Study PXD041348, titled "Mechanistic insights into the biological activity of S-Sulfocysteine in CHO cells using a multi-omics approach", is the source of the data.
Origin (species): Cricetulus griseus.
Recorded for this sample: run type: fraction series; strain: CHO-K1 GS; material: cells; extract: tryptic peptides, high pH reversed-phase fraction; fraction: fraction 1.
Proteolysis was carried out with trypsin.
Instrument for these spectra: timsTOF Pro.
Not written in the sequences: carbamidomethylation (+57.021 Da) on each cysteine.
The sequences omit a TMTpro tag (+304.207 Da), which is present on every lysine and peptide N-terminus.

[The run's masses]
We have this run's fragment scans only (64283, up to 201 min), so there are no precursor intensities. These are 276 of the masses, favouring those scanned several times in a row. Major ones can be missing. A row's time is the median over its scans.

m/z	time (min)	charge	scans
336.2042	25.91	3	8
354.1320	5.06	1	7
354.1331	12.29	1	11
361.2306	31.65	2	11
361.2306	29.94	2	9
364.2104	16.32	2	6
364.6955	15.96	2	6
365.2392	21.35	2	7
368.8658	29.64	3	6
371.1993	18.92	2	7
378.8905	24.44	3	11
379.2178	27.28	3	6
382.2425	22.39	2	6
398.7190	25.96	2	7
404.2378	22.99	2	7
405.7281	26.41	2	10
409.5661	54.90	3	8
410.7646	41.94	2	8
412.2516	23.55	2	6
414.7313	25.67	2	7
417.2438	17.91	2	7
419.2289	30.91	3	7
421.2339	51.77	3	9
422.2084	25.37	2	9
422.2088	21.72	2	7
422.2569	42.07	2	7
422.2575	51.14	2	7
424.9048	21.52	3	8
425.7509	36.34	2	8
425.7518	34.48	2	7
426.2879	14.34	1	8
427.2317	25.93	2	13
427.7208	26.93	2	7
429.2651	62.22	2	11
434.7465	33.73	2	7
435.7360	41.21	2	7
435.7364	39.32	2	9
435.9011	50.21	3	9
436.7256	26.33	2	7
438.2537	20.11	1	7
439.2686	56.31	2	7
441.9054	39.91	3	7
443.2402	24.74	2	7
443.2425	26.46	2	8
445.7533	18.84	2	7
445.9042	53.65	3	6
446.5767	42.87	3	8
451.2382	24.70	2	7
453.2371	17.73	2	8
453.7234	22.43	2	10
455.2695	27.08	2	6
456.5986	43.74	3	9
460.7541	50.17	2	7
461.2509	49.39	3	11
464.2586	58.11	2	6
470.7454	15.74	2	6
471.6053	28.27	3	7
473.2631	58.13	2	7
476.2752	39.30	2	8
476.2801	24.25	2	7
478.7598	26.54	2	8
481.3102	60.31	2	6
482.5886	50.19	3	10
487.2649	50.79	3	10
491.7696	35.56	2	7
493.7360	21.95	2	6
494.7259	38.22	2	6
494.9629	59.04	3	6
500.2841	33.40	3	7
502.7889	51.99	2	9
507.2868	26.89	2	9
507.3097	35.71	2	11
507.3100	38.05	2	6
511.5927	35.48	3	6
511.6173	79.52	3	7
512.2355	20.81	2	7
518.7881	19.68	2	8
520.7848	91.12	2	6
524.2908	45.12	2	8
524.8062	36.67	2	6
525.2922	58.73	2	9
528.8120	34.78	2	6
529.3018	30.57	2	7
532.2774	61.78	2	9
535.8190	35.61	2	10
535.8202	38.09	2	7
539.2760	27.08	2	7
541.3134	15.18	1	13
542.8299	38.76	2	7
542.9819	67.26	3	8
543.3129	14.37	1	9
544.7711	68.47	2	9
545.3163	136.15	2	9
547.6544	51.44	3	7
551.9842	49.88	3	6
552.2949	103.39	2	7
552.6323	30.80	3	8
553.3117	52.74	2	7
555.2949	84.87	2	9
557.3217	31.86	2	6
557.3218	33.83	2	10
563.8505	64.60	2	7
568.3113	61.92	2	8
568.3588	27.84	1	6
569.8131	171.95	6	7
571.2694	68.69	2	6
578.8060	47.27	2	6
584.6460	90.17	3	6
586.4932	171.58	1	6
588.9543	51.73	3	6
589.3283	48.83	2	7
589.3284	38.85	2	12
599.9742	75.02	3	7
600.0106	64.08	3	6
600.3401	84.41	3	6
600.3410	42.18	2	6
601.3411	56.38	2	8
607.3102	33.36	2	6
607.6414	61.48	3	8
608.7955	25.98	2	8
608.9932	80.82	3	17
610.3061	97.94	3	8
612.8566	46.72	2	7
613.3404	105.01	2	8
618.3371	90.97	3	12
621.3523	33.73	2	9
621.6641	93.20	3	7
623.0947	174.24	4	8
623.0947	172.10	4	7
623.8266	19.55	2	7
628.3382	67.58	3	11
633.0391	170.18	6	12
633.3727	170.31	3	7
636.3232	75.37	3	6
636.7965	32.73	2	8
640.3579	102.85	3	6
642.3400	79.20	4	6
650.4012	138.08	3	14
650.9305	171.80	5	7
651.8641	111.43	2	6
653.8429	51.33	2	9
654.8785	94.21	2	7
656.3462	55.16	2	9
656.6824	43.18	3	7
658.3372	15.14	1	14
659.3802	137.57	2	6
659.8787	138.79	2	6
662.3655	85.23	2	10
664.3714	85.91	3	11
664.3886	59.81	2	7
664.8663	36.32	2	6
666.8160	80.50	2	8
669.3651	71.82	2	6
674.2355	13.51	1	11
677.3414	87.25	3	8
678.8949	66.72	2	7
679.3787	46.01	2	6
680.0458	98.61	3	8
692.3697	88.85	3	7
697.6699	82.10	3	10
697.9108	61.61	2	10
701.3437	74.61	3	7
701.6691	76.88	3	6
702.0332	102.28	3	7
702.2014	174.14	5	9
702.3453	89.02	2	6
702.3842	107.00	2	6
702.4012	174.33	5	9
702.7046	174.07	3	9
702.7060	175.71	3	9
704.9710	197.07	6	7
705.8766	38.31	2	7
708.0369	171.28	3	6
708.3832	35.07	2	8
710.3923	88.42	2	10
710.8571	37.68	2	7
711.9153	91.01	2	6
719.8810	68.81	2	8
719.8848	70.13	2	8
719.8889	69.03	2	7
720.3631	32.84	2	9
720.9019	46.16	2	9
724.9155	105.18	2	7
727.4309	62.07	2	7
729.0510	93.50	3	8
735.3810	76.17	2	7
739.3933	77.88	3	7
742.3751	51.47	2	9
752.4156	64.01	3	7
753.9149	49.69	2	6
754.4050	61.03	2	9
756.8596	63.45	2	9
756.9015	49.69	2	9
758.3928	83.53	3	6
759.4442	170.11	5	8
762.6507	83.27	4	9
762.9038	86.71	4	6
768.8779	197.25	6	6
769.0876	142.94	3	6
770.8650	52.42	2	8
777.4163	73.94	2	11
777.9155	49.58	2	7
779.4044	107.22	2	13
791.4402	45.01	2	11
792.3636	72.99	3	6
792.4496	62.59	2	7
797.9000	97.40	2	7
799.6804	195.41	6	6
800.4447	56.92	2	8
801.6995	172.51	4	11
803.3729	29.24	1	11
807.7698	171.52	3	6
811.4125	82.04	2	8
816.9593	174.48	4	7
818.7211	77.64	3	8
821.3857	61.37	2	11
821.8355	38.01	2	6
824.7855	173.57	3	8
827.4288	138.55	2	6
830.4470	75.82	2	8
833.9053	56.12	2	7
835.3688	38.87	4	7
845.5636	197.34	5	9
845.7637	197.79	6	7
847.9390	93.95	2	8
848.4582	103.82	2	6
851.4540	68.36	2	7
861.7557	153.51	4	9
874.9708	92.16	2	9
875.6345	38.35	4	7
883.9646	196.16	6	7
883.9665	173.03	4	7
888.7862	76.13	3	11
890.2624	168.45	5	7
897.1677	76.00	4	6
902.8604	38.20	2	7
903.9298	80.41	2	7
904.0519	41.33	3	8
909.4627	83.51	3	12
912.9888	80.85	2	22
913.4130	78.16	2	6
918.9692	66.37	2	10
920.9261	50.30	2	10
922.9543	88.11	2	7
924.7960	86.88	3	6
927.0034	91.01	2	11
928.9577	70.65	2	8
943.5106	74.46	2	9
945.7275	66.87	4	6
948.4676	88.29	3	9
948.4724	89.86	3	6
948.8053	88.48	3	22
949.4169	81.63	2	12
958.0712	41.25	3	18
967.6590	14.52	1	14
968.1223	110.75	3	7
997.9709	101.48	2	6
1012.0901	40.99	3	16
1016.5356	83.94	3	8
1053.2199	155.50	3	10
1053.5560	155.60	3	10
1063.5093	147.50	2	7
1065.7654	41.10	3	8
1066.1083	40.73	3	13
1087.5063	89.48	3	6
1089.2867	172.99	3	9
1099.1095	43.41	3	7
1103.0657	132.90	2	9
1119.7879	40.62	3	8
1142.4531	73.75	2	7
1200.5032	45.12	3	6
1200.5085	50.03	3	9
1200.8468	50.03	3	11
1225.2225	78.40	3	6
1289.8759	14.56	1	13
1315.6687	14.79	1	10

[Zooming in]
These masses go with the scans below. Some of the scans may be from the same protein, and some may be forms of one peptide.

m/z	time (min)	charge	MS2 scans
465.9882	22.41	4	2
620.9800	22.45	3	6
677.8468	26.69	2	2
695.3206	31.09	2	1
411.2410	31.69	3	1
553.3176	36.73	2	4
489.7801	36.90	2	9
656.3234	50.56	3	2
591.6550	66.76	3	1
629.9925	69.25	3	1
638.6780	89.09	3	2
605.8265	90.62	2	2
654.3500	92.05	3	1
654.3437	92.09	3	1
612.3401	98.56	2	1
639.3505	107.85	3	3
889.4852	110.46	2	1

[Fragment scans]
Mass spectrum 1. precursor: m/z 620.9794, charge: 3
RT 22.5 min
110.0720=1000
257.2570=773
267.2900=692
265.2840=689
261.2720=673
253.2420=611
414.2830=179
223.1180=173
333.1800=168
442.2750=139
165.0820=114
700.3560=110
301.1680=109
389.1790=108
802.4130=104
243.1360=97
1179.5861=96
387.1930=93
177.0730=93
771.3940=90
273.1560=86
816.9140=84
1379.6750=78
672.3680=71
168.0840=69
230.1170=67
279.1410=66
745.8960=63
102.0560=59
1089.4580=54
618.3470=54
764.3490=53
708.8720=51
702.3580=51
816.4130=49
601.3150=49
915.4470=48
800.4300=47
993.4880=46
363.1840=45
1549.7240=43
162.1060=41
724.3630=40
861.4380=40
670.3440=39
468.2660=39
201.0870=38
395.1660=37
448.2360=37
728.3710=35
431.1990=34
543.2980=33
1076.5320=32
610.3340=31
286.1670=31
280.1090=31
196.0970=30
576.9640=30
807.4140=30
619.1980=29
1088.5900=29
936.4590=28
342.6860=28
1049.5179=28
Fragment annotation: [(230.12, "y(2) +PN"), (936.46, "y(8)"), (993.49, "y(9) +G"), (442.28, "b(1) +H"), (286.17, "b(2)^2+ +E"), (700.36, "b(3) +E"), (771.39, "b(4) +A"), (708.87, "b(10)^2+"), (816.41, "b(12)^2+ +TN"), (601.32, "b(8)-NH3^2+"), (807.41, "b(12)-H2O^2+"), (414.28, "a(1)"), (672.37, "a(3)"), (102.06, "immonium E"), (110.07, "immonium H"), (816.91, "b(12)^2+ isotope")]
Proposed peptide: HEEAPGHRPTTNPN
Assignment confidence: 0.75
Lower-ranked matches: none of these (confidence 0.25)
Protein: Cysteine and glycine-rich protein 1 (Csrp1, G3H3I9), if the peptide is right

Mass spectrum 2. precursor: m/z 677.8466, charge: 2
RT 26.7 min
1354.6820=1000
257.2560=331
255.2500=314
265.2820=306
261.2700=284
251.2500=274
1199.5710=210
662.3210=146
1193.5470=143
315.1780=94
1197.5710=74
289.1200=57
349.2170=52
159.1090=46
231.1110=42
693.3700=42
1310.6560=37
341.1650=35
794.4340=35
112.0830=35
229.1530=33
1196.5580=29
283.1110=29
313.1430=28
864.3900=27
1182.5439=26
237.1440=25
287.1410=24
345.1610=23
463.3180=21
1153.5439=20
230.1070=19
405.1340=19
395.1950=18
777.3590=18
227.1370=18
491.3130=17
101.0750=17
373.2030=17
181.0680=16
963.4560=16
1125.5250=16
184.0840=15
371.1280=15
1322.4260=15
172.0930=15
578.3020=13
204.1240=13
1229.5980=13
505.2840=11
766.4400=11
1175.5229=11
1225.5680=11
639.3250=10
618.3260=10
Fragment annotation: [(662.32, "y(6)"), (777.36, "y(7) +D"), (864.39, "y(8) +S"), (963.46, "y(9) +V"), (491.31, "b(2) +SV"), (693.37, "b(4) +SD"), (794.43, "b(5) +T"), (463.32, "a(2)")]
Proposed peptide: SVSDTQSNGR
Assignment confidence: 0.90
Protein: Sterol O-acyltransferase 1 (SOAT1, Q60457)

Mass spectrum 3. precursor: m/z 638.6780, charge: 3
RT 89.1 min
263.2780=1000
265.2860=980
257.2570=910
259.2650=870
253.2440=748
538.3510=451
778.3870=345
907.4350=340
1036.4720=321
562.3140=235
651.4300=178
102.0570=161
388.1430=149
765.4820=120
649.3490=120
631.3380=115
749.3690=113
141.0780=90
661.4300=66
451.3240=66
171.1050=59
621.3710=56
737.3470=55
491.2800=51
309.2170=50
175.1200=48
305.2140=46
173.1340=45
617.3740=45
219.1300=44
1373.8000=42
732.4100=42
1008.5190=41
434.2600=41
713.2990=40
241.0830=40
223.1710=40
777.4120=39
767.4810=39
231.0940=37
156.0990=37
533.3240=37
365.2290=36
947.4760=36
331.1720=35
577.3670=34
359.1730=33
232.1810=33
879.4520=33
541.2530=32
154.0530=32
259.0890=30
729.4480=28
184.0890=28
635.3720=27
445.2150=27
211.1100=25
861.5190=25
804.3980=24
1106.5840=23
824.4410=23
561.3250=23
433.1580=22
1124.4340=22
Fragment annotation: [(451.32, "y(1) +K"), (538.35, "y(2) +S"), (651.43, "y(3) +L"), (765.48, "y(4) +N"), (434.26, "b(1) +E"), (491.28, "b(2) +G"), (562.31, "b(3) +A"), (649.35, "b(4) +S"), (778.39, "b(5) +E"), (907.44, "b(6) +E"), (1036.47, "b(7) +E"), (631.34, "b(4)-H2O"), (305.21, "whole tag")]
Proposed peptide: EGASEEEINLSK
Assignment confidence: 0.99
Protein: Liver carboxylesterase 1-like protein (H671_3g9583, A0A061IFE2)

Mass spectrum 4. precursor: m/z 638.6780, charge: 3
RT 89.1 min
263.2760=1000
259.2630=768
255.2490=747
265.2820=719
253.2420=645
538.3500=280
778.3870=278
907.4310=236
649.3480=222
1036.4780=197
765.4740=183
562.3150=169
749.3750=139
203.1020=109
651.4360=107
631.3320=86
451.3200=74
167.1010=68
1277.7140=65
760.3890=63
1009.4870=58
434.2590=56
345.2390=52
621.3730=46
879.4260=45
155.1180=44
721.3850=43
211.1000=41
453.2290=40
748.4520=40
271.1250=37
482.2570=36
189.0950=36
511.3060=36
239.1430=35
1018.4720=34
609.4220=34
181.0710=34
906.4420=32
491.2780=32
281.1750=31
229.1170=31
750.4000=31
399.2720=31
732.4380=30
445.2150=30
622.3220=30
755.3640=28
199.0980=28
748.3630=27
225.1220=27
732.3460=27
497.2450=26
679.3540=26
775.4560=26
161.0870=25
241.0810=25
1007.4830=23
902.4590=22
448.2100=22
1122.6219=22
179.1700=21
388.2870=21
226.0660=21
Same precursor as scan 3 and at about the same time. The peaks in common include that scan's b(4), b(5), b(6), b(7), y(1), y(2), y(3) and y(4).
Fragment annotation: [(451.32, "y(1) +K"), (538.35, "y(2) +S"), (651.44, "y(3) +L"), (765.47, "y(4) +N"), (434.26, "b(1) +E"), (491.28, "b(2) +G"), (562.32, "b(3) +A"), (649.35, "b(4) +S"), (778.39, "b(5) +E"), (907.43, "b(6) +E"), (1036.48, "b(7) +E"), (748.45, "y(4)-NH3"), (631.33, "b(4)-H2O"), (1018.47, "b(7)-H2O"), (750.40, "a(5)")]
Proposed peptide: EGASEEEINLSK
Assignment confidence: 0.99
Protein: Liver carboxylesterase 1-like protein (H671_3g9583, A0A061IFE2)

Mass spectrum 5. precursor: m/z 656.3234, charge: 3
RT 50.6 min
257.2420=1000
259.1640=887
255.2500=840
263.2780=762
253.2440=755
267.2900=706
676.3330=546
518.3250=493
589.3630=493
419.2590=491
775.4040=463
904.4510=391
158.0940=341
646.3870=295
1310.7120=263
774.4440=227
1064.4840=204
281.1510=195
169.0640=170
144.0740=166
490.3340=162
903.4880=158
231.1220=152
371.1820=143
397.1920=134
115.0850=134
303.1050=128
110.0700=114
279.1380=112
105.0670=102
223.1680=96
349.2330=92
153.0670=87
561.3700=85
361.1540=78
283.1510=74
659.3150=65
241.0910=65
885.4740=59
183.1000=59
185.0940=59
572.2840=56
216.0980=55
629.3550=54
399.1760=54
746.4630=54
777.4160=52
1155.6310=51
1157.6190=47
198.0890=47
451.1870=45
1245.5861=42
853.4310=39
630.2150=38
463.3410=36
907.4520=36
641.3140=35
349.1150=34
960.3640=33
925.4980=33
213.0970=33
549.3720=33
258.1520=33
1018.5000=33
Fragment annotation: [(676.33, "y(6)"), (775.40, "y(7) +V"), (904.45, "y(8) +E"), (1064.48, "y(9) +C"), (419.26, "b(1) +N"), (518.33, "b(2) +V"), (589.36, "b(3) +A"), (646.39, "b(4) +G"), (774.44, "b(5) +Q"), (903.49, "b(6) +E"), (158.09, "y(1)-NH3"), (258.15, "y(2)-H2O"), (572.28, "y(5)-NH3"), (659.32, "y(6)-NH3"), (629.36, "b(4)-NH3"), (885.47, "b(6)-H2O"), (490.33, "a(2)"), (561.37, "a(3)")]
Proposed peptide: NVAGQECEVSQGQTR
Assignment confidence: 0.99
Protein: Protein SHQ1 homolog (Shq1, G3GS48)

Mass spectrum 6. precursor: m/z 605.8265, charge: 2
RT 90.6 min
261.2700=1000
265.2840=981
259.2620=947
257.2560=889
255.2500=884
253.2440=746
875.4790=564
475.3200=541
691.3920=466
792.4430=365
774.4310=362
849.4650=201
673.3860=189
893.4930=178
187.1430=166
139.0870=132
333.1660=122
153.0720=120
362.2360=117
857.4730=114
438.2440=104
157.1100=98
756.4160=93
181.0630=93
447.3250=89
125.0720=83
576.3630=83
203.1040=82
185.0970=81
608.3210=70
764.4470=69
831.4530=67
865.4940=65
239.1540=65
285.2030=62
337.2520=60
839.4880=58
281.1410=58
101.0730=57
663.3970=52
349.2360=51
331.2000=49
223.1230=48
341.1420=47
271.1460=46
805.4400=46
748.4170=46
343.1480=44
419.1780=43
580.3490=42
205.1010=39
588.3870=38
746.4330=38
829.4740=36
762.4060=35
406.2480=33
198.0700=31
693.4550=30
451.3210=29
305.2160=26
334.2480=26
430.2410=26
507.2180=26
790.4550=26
Fragment annotation: [(362.24, "b(1) +G"), (475.32, "b(2) +L"), (691.39, "b(4) +ES"), (792.44, "b(5) +T"), (893.49, "b(6) +T"), (673.39, "b(4)-H2O"), (774.43, "b(5)-H2O"), (875.48, "b(6)-H2O"), (447.33, "a(2)"), (576.36, "a(3)"), (663.40, "a(4)"), (764.45, "a(5)"), (865.49, "a(6)"), (419.18, "internal ESTT"), (305.22, "whole tag")]
Proposed peptide: GLESTTLAD
Assignment confidence: 0.95
Protein: Cysteine and glycine-rich protein 1 (Csrp1, G3H3I9)

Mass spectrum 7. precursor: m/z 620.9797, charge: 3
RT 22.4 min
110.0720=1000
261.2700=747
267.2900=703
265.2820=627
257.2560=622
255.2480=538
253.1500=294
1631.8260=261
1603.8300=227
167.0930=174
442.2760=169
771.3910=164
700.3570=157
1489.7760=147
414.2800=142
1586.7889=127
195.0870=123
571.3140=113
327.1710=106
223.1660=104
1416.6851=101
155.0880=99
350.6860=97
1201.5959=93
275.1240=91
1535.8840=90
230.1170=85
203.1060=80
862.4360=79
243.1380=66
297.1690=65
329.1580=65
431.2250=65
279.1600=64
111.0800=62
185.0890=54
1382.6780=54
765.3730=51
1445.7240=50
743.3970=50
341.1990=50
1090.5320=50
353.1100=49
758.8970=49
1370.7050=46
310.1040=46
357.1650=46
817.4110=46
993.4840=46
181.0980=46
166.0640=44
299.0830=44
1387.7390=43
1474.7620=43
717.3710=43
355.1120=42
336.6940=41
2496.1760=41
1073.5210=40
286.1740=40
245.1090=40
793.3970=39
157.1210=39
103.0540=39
Fragment annotation: [(230.12, "y(2) +PN"), (993.48, "y(9)"), (1090.53, "y(10) +P"), (442.28, "b(1) +H"), (571.31, "b(2) +E"), (700.36, "b(3) +E"), (350.69, "b(3)^2+"), (771.39, "b(4) +A"), (1631.83, "b(12)"), (1073.52, "y(10)-NH3"), (1201.60, "b(8)-NH3"), (414.28, "a(1)"), (743.40, "a(4)"), (1603.83, "a(12)"), (110.07, "immonium H")]
Proposed peptide: HEEAPGHRPTTNPN
Assignment confidence: 0.70
Lower-ranked matches: none of these (confidence 0.30)
Protein: Cysteine and glycine-rich protein 1 (Csrp1, G3H3I9), if the peptide is right

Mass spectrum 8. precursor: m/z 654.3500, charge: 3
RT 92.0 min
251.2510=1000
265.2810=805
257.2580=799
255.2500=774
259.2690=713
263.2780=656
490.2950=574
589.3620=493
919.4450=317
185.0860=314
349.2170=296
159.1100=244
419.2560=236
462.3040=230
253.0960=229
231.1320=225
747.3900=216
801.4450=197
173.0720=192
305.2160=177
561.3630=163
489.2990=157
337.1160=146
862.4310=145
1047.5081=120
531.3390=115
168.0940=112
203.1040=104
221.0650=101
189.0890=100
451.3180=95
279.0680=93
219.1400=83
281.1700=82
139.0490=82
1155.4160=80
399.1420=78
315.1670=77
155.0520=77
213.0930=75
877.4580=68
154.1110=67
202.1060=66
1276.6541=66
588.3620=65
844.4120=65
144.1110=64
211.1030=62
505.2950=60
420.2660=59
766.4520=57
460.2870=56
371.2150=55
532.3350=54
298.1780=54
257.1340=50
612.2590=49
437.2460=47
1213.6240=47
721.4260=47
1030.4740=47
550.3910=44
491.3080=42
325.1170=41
Fragment annotation: [(460.29, "y(4)"), (747.39, "y(7) +SEA"), (862.43, "y(8) +D"), (919.45, "y(9) +G"), (1047.51, "y(10) +Q"), (419.26, "b(1) +N"), (490.30, "b(2) +A"), (589.36, "b(3) +V"), (801.45, "b(5) +PD"), (844.41, "y(8)-H2O"), (1030.47, "y(10)-NH3"), (462.30, "a(2)"), (561.36, "a(3)"), (305.22, "whole tag")]
Proposed peptide: NAVPDIQGDSEAVSVR
Assignment confidence: 0.99
Protein: cAMP-dependent protein kinase inhibitor (Pkig, A0A3L7HCX6)

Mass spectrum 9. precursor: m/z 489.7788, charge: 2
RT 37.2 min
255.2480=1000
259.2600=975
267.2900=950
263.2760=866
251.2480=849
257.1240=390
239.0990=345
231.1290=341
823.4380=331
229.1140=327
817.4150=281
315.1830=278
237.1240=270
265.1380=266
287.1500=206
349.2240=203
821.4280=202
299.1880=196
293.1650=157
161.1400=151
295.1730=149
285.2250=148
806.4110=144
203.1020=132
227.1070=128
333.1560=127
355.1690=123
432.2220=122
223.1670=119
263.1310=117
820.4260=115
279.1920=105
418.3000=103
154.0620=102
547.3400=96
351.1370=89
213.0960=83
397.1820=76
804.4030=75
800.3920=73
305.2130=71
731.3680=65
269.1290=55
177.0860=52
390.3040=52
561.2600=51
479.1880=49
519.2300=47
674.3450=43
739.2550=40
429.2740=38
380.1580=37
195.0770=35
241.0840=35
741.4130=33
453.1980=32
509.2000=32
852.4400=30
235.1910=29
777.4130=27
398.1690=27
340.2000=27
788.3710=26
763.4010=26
Fragment annotation: no assignments
Proposed peptide: unassigned

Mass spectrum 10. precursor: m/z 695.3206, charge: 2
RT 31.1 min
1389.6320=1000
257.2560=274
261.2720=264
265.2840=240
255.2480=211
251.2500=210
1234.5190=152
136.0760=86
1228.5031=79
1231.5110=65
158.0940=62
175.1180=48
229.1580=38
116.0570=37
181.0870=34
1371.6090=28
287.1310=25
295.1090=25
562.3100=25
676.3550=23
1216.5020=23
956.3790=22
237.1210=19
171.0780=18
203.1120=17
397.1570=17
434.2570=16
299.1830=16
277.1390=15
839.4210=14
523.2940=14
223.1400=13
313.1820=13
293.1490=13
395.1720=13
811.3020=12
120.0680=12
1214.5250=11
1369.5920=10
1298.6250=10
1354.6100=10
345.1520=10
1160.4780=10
Fragment annotation: [(175.12, "y(1) +R"), (956.38, "y(7)"), (434.26, "b(1) +E"), (562.31, "b(2) +Q"), (676.36, "b(3) +N"), (839.42, "b(4) +Y"), (158.09, "y(1)-NH3"), (811.30, "y(6)-NH3"), (1389.63, "prec"), (136.08, "immonium Y")]
Proposed peptide: EQNYCESR
Assignment confidence: 0.90
Protein: Golgi to ER traffic protein 4 (Get4, A0A8C2M4F2)

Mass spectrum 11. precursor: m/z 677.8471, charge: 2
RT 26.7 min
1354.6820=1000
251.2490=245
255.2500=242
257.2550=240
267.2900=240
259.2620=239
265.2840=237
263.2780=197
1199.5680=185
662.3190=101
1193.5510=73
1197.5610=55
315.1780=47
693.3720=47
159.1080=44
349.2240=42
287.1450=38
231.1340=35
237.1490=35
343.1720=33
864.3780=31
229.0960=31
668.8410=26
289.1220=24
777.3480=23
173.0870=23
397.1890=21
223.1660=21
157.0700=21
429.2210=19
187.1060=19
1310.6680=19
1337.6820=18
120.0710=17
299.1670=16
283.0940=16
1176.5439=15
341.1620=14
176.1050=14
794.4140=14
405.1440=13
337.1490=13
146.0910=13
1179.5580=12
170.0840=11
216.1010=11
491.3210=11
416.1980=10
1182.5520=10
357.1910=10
The same precursor as scan 2 and at about the same time. The peaks in common include that scan's b(4), y(6), y(7) and y(8).
Fragment annotation: [(662.32, "y(6)"), (777.35, "y(7) +D"), (864.38, "y(8) +S"), (693.37, "b(4)"), (794.41, "b(5) +T"), (668.84, "prec-H2O^2+"), (1354.68, "prec")]
Proposed peptide: SVSDTQSNGR
Assignment confidence: 0.90
Protein: Sterol O-acyltransferase 1 (SOAT1, Q60457)

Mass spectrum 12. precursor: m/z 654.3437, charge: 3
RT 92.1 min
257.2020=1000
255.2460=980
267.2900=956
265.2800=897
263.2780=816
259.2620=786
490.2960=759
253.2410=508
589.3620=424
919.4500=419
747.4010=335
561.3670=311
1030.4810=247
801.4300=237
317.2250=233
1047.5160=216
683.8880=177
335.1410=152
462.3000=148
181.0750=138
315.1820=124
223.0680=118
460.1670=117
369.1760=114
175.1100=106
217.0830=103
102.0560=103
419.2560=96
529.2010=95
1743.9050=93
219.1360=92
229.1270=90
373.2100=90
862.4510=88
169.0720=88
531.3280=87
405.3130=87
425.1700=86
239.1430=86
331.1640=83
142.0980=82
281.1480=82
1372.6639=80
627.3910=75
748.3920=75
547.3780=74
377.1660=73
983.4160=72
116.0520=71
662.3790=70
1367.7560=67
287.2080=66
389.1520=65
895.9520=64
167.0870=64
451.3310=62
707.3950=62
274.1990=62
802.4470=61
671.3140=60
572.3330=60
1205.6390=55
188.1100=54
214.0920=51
The same precursor as scan 8 and at about the same time. Recurring here: that scan's b(1), b(2), b(3), b(5), y(7), y(9) and y(10).
Fragment annotation: [(531.33, "y(5)"), (747.40, "y(7) +SE"), (919.45, "y(9) +GD"), (1047.52, "y(10) +Q"), (1372.66, "y(13) +PDI"), (419.26, "b(1) +N"), (490.30, "b(2) +A"), (589.36, "b(3) +V"), (801.43, "b(5) +PD"), (1030.48, "y(10)-NH3"), (572.33, "b(3)-NH3"), (462.30, "a(2)"), (561.37, "a(3)"), (102.06, "immonium E")]
Proposed peptide: NAVPDIQGDSEAVSVR
Assignment confidence: 0.99
Protein: cAMP-dependent protein kinase inhibitor (Pkig, A0A3L7HCX6)

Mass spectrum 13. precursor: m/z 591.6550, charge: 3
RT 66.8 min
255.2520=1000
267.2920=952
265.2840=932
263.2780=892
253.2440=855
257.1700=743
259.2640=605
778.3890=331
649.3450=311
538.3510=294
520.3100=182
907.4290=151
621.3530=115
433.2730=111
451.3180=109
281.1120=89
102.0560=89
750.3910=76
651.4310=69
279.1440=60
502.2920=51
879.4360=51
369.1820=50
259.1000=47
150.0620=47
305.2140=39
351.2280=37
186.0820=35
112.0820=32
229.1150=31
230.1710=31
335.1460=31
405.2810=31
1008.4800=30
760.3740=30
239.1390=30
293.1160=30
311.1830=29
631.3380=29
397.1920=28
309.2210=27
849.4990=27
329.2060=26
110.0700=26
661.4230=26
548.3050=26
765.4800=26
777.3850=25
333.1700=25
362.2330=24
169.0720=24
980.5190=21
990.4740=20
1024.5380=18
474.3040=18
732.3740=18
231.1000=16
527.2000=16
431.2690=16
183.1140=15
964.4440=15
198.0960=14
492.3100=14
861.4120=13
Fragment annotation: [(451.32, "y(1) +K"), (538.35, "y(2) +S"), (651.43, "y(3) +L"), (765.48, "y(4) +N"), (362.23, "b(1) +G"), (433.27, "b(2) +A"), (520.31, "b(3) +S"), (649.35, "b(4) +E"), (778.39, "b(5) +E"), (907.43, "b(6) +E"), (1008.48, "b(7) +T"), (849.50, "y(5)-NH3"), (502.29, "b(3)-H2O"), (631.34, "b(4)-H2O"), (760.37, "b(5)-H2O"), (990.47, "b(7)-H2O"), (405.28, "a(2)"), (492.31, "a(3)"), (621.35, "a(4)"), (750.39, "a(5)"), (879.44, "a(6)"), (102.06, "immonium E"), (305.21, "whole tag")]
Proposed peptide: GASEEETNLSK
Assignment confidence: 0.99
Protein: a variant or close relative of Liver carboxylesterase 1-like protein (H671_3g9583, A0A061IFE2)

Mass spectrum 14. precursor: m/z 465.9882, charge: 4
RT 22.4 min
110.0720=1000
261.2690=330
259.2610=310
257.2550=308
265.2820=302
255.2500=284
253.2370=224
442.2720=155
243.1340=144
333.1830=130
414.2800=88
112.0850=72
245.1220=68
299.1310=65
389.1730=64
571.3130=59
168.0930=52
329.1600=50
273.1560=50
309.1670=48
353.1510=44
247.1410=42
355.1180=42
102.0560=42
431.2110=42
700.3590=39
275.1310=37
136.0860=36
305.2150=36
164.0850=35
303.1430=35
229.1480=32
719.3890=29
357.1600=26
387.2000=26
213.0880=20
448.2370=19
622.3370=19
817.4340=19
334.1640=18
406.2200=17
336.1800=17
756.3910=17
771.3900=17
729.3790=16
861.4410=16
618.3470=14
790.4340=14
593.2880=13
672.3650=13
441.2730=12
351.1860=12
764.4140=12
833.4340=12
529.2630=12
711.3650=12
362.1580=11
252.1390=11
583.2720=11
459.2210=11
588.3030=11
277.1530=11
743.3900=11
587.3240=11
Fragment annotation: no assignments
Proposed peptide: unknown

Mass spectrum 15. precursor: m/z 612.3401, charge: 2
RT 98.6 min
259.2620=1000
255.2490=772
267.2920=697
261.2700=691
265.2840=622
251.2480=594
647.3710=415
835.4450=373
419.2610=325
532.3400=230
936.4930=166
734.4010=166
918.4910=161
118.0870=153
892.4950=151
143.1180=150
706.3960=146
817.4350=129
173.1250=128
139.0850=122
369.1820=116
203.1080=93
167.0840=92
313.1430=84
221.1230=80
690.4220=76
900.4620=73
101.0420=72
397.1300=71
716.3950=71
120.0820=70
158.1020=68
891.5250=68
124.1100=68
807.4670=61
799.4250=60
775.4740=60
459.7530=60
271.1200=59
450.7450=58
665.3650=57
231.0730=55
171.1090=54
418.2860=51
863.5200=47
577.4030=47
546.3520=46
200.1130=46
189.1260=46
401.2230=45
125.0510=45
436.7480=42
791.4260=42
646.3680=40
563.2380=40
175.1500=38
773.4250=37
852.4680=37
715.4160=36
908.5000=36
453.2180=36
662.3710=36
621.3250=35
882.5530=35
Fragment annotation: [(118.09, "y(1) +V"), (189.13, "y(2) +A"), (419.26, "b(1) +N"), (532.34, "b(2) +L"), (647.37, "b(3) +D"), (734.40, "b(4) +S"), (835.45, "b(5) +T"), (936.49, "b(6) +T"), (716.40, "b(4)-H2O"), (817.44, "b(5)-H2O"), (918.49, "b(6)-H2O"), (908.50, "a(6)")]
Proposed peptide: NLDSTTVAV
Assignment confidence: 0.99
Protein: Cysteine and glycine-rich protein 1 (Csrp1, G3H3I9)

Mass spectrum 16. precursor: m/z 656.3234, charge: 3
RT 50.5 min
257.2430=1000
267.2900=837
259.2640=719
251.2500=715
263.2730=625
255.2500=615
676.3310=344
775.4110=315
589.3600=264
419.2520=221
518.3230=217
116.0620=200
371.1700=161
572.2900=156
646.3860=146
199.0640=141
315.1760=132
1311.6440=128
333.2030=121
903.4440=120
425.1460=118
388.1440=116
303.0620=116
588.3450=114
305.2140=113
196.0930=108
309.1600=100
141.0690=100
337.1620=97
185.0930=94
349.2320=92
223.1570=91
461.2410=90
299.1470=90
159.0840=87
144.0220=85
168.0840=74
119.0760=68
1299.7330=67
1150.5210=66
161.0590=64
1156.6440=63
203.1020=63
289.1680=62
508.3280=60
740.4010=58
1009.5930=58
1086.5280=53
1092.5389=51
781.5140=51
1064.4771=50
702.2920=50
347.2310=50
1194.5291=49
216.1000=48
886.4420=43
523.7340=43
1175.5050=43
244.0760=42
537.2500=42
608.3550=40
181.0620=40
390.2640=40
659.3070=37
The same precursor as scan 5 and at about the same time. Recurring here: that scan's b(1), b(2), b(3), b(4), y(6), y(7) and y(9).
Fragment annotation: [(461.24, "y(4)"), (676.33, "y(6) +SQ"), (775.41, "y(7) +V"), (1064.48, "y(9) +CE"), (419.25, "b(1) +N"), (518.32, "b(2) +V"), (589.36, "b(3) +A"), (646.39, "b(4) +G"), (572.29, "y(5)-NH3"), (659.31, "y(6)-NH3"), (523.73, "y(9)-H2O^2+"), (1175.51, "y(10)-H2O"), (886.44, "b(6)-NH3"), (305.21, "whole tag")]
Proposed peptide: NVAGQECEVSQGQTR
Assignment confidence: 0.99
Protein: Protein SHQ1 homolog (Shq1, G3GS48)

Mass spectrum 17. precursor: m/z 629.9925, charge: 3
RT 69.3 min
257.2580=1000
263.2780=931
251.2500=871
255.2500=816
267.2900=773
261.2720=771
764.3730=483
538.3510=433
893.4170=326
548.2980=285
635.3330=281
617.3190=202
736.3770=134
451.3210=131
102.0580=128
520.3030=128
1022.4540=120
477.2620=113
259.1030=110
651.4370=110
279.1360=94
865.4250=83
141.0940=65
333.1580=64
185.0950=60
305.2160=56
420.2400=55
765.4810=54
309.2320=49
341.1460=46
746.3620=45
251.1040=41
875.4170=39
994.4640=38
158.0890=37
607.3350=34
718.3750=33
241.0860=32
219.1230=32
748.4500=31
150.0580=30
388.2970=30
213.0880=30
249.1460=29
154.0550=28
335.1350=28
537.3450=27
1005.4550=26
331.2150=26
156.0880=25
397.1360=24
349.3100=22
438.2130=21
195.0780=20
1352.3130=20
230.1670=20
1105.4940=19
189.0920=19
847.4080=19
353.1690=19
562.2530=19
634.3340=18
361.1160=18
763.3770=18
Against scan 13, this peptide measures about 115.01 Da heavier. Recurring here: that scan's y(1), y(2), y(3) and y(4). Shifted by that mass: scan 13's b(2) to 548.30 (b(3) here), b(3) to 635.33 (b(4) here), b(4) to 764.37 (b(5) here), b(5) to 893.42 (b(6) here), b(6) to 1022.45 (b(7) here).
Fragment annotation: [(451.32, "y(1) +K"), (538.35, "y(2) +S"), (651.44, "y(3) +L"), (765.48, "y(4) +N"), (420.24, "b(1) +D"), (477.26, "b(2) +G"), (548.30, "b(3) +A"), (635.33, "b(4) +S"), (764.37, "b(5) +E"), (893.42, "b(6) +E"), (1022.45, "b(7) +E"), (748.45, "y(4)-NH3"), (617.32, "b(4)-H2O"), (746.36, "b(5)-H2O"), (1105.49, "b(8)-H2O"), (520.30, "a(3)"), (607.34, "a(4)"), (736.38, "a(5)"), (865.43, "a(6)"), (994.46, "a(7)"), (305.22, "whole tag")]
Proposed peptide: DGASEEETNLSK
Assignment confidence: 0.90
Protein: a variant or close relative of Liver carboxylesterase 1-like protein (H671_3g9583, A0A061IFE2)

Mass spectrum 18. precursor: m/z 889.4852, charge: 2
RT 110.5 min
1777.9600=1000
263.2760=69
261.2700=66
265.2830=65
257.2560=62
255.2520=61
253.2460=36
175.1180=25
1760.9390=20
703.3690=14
Fragment annotation: [(175.12, "y(1) +R"), (703.37, "y(6)"), (1777.96, "prec")]
Proposed peptide: NLLLSDDQLEASR
Assignment confidence: 0.60
Lower-ranked matches: none of these (confidence 0.40)
Protein: Sidoreflexin (Sfxn3, G3IDB0), if the peptide is right

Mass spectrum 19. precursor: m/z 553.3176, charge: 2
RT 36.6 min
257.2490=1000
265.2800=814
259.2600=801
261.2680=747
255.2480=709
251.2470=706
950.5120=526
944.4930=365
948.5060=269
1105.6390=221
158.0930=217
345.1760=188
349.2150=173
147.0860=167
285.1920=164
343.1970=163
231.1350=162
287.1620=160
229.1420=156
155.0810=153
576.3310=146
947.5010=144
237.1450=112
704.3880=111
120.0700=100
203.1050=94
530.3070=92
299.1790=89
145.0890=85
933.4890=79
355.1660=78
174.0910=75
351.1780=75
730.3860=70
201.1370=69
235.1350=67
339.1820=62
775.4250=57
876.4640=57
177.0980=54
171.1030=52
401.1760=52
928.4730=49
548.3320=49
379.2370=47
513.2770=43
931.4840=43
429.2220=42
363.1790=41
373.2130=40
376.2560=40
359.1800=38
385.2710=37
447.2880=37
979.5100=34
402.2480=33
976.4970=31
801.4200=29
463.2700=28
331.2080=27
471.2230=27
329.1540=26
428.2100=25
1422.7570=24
Fragment annotation: [(331.21, "y(3) +VGR"), (402.25, "y(4) +A"), (530.31, "y(5) +Q"), (730.39, "y(7) +AE"), (376.26, "b(1) +A"), (447.29, "b(2) +A"), (576.33, "b(3) +E"), (704.39, "b(4) +Q"), (775.43, "b(5) +A"), (158.09, "y(1)-NH3"), (513.28, "y(5)-NH3"), (548.33, "a(3)")]
Proposed peptide: AAEQAVGR
Assignment confidence: 0.90
Protein: Cytochrome c oxidase assembly protein 15 (LOC100751499, G3IBW2)

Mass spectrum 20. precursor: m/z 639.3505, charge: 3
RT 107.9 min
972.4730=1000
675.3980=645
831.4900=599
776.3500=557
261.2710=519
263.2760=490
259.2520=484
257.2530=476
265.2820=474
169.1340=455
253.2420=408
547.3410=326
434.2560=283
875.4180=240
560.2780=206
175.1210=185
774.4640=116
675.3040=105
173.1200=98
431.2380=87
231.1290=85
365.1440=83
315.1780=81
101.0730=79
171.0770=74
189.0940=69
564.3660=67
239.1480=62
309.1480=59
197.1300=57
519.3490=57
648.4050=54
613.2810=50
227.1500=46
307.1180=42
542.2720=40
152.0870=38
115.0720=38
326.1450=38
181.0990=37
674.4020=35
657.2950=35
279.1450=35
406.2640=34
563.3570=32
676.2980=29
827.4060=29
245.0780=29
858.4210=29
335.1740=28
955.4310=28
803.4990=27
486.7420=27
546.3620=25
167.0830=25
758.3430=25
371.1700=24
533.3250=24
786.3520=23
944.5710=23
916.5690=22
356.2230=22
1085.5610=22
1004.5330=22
Fragment annotation: [(175.12, "y(1) +R"), (431.24, "y(4) +AGQ"), (560.28, "y(5) +E"), (675.30, "y(6) +D"), (776.35, "y(7) +T"), (875.42, "y(8) +V"), (972.47, "y(9) +P"), (486.74, "y(9)^2+"), (1085.56, "y(10) +I"), (434.26, "b(1) +E"), (547.34, "b(2) +L"), (675.40, "b(3) +Q"), (774.46, "b(4) +V"), (831.49, "b(5) +G"), (944.57, "b(6) +I"), (542.27, "y(5)-H2O"), (657.30, "y(6)-H2O"), (758.34, "y(7)-H2O"), (406.26, "a(1)"), (519.35, "a(2)"), (803.50, "a(5)"), (169.13, "internal PV-CO"), (197.13, "internal PV"), (245.08, "internal DE"), (613.28, "internal PVTDEA")]
Proposed peptide: ELQVGIPVTDEAGQR
Assignment confidence: 0.99
Protein: Sidoreflexin (Sfxn3, G3IDB0)

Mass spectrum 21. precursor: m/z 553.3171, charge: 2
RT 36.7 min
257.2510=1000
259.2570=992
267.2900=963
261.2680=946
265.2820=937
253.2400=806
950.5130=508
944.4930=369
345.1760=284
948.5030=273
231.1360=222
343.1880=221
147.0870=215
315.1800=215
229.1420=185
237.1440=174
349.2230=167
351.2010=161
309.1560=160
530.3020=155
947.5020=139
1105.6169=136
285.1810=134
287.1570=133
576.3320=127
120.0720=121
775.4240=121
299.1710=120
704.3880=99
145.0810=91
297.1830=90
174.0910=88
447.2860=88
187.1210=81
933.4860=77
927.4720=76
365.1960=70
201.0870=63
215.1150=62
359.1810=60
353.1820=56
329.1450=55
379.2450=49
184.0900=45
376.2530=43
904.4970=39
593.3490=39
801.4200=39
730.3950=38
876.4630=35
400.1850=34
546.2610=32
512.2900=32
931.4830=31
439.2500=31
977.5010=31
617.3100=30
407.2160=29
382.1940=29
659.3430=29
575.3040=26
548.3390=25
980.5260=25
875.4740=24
Same precursor as scan 19 and at about the same time. Recurring here: that scan's b(1), b(2), b(3), b(4), b(5), y(5) and y(7).
Fragment annotation: [(530.30, "y(5)"), (659.34, "y(6) +E"), (730.40, "y(7) +A"), (376.25, "b(1) +A"), (447.29, "b(2) +A"), (576.33, "b(3) +E"), (704.39, "b(4) +Q"), (775.42, "b(5) +A"), (215.12, "y(2)-NH3"), (548.34, "a(3)")]
Proposed peptide: AAEQAVGR
Assignment confidence: 0.90
Protein: Cytochrome c oxidase assembly protein 15 (LOC100751499, G3IBW2)

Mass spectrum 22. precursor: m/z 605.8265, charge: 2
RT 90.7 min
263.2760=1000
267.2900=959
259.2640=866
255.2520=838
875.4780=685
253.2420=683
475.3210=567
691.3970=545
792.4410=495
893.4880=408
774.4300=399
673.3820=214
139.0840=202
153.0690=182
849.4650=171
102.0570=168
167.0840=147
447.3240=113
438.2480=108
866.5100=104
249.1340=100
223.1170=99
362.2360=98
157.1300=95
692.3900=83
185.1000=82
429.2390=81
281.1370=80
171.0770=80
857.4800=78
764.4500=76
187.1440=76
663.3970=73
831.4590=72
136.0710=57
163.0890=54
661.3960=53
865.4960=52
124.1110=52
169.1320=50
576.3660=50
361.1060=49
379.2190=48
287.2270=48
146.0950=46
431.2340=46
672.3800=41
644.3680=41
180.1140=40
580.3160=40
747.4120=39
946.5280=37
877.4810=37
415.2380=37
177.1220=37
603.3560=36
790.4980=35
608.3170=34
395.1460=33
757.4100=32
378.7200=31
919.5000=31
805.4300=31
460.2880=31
Same precursor as scan 6 and at about the same time. Shared peaks include scan 6's b(1), b(2), b(4), b(5) and b(6).
Fragment annotation: [(362.24, "b(1) +G"), (475.32, "b(2) +L"), (691.40, "b(4) +ES"), (792.44, "b(5) +T"), (893.49, "b(6) +T"), (673.38, "b(4)-H2O"), (774.43, "b(5)-H2O"), (875.48, "b(6)-H2O"), (447.32, "a(2)"), (576.37, "a(3)"), (663.40, "a(4)"), (764.45, "a(5)"), (865.50, "a(6)")]
Proposed peptide: GLESTTLAD
Assignment confidence: 0.95
Protein: Cysteine and glycine-rich protein 1 (Csrp1, G3H3I9)

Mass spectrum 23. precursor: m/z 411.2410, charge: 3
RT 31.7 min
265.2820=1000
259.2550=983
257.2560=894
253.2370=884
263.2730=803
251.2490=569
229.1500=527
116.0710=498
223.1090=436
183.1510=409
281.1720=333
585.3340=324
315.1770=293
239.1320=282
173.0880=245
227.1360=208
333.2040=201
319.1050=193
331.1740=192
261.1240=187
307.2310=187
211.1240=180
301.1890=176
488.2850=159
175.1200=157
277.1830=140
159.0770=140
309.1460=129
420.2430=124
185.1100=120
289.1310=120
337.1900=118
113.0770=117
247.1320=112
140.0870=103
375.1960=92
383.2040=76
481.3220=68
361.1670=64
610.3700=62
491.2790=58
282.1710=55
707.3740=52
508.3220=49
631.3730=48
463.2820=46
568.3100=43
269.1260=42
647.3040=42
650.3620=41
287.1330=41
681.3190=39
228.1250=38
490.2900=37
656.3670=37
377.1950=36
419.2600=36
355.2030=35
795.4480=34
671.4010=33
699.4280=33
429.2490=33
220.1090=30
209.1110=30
Fragment annotation: [(175.12, "y(1) +R"), (375.20, "y(3) +AE"), (488.29, "y(4) +I"), (585.33, "y(5) +P"), (420.24, "b(1) +D"), (491.28, "b(2) +A"), (287.13, "y(2)-NH3"), (568.31, "y(5)-NH3"), (795.45, "y(7)-NH3"), (463.28, "a(2)")]
Proposed peptide: DARPIAER
Assignment confidence: 0.90
Protein: Liver carboxylesterase 1-like protein (H671_3g9583, A0A061IFE2)

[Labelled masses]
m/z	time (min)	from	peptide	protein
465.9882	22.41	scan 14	unknown	-
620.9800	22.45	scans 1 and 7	HEEAPGHRPTTNPN (uncertain)	Csrp1, if the peptide is right
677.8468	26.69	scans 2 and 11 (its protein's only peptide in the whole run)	SVSDTQSNGR	SOAT1 (rests on one peptide)
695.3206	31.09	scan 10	EQNYCESR	Get4
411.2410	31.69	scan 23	DARPIAER	Liver carboxylesterase 1-like protein (A0A061IFE2)
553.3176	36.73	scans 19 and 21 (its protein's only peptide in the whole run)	AAEQAVGR	Cytochrome c oxidase assembly protein 15 (G3IBW2) (rests on one peptide)
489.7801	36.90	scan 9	unknown	-
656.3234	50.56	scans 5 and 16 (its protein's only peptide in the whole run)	NVAGQECEVSQGQTR	Shq1 (rests on one peptide)
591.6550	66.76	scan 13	GASEEETNLSK	a variant or close relative of Liver carboxylesterase 1-like protein (A0A061IFE2)
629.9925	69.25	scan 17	DGASEEETNLSK	a variant or close relative of Liver carboxylesterase 1-like protein (A0A061IFE2)
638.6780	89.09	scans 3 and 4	EGASEEEINLSK	Liver carboxylesterase 1-like protein (A0A061IFE2)
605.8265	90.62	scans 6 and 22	GLESTTLAD	Csrp1
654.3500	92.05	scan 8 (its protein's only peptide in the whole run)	NAVPDIQGDSEAVSVR	Pkig (rests on one peptide)
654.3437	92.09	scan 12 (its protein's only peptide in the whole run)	NAVPDIQGDSEAVSVR	Pkig (rests on one peptide)
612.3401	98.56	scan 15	NLDSTTVAV	Csrp1
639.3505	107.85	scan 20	ELQVGIPVTDEAGQR	Sfxn3
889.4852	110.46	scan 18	NLLLSDDQLEASR (uncertain)	Sfxn3, if the peptide is right

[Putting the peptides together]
- Scans 3, 4, 13, 17 and 23: 4 peptides of Liver carboxylesterase 1-like protein (H671_3g9583, A0A061IFE2) or of its close relatives.
- Scans 6, 15 and 22: 2 peptides of Cysteine and glycine-rich protein 1 (Csrp1, G3H3I9). These scans cover residues 43-51 and 152-160 of its 193 residues. Scans 1 and 7 may belong here too.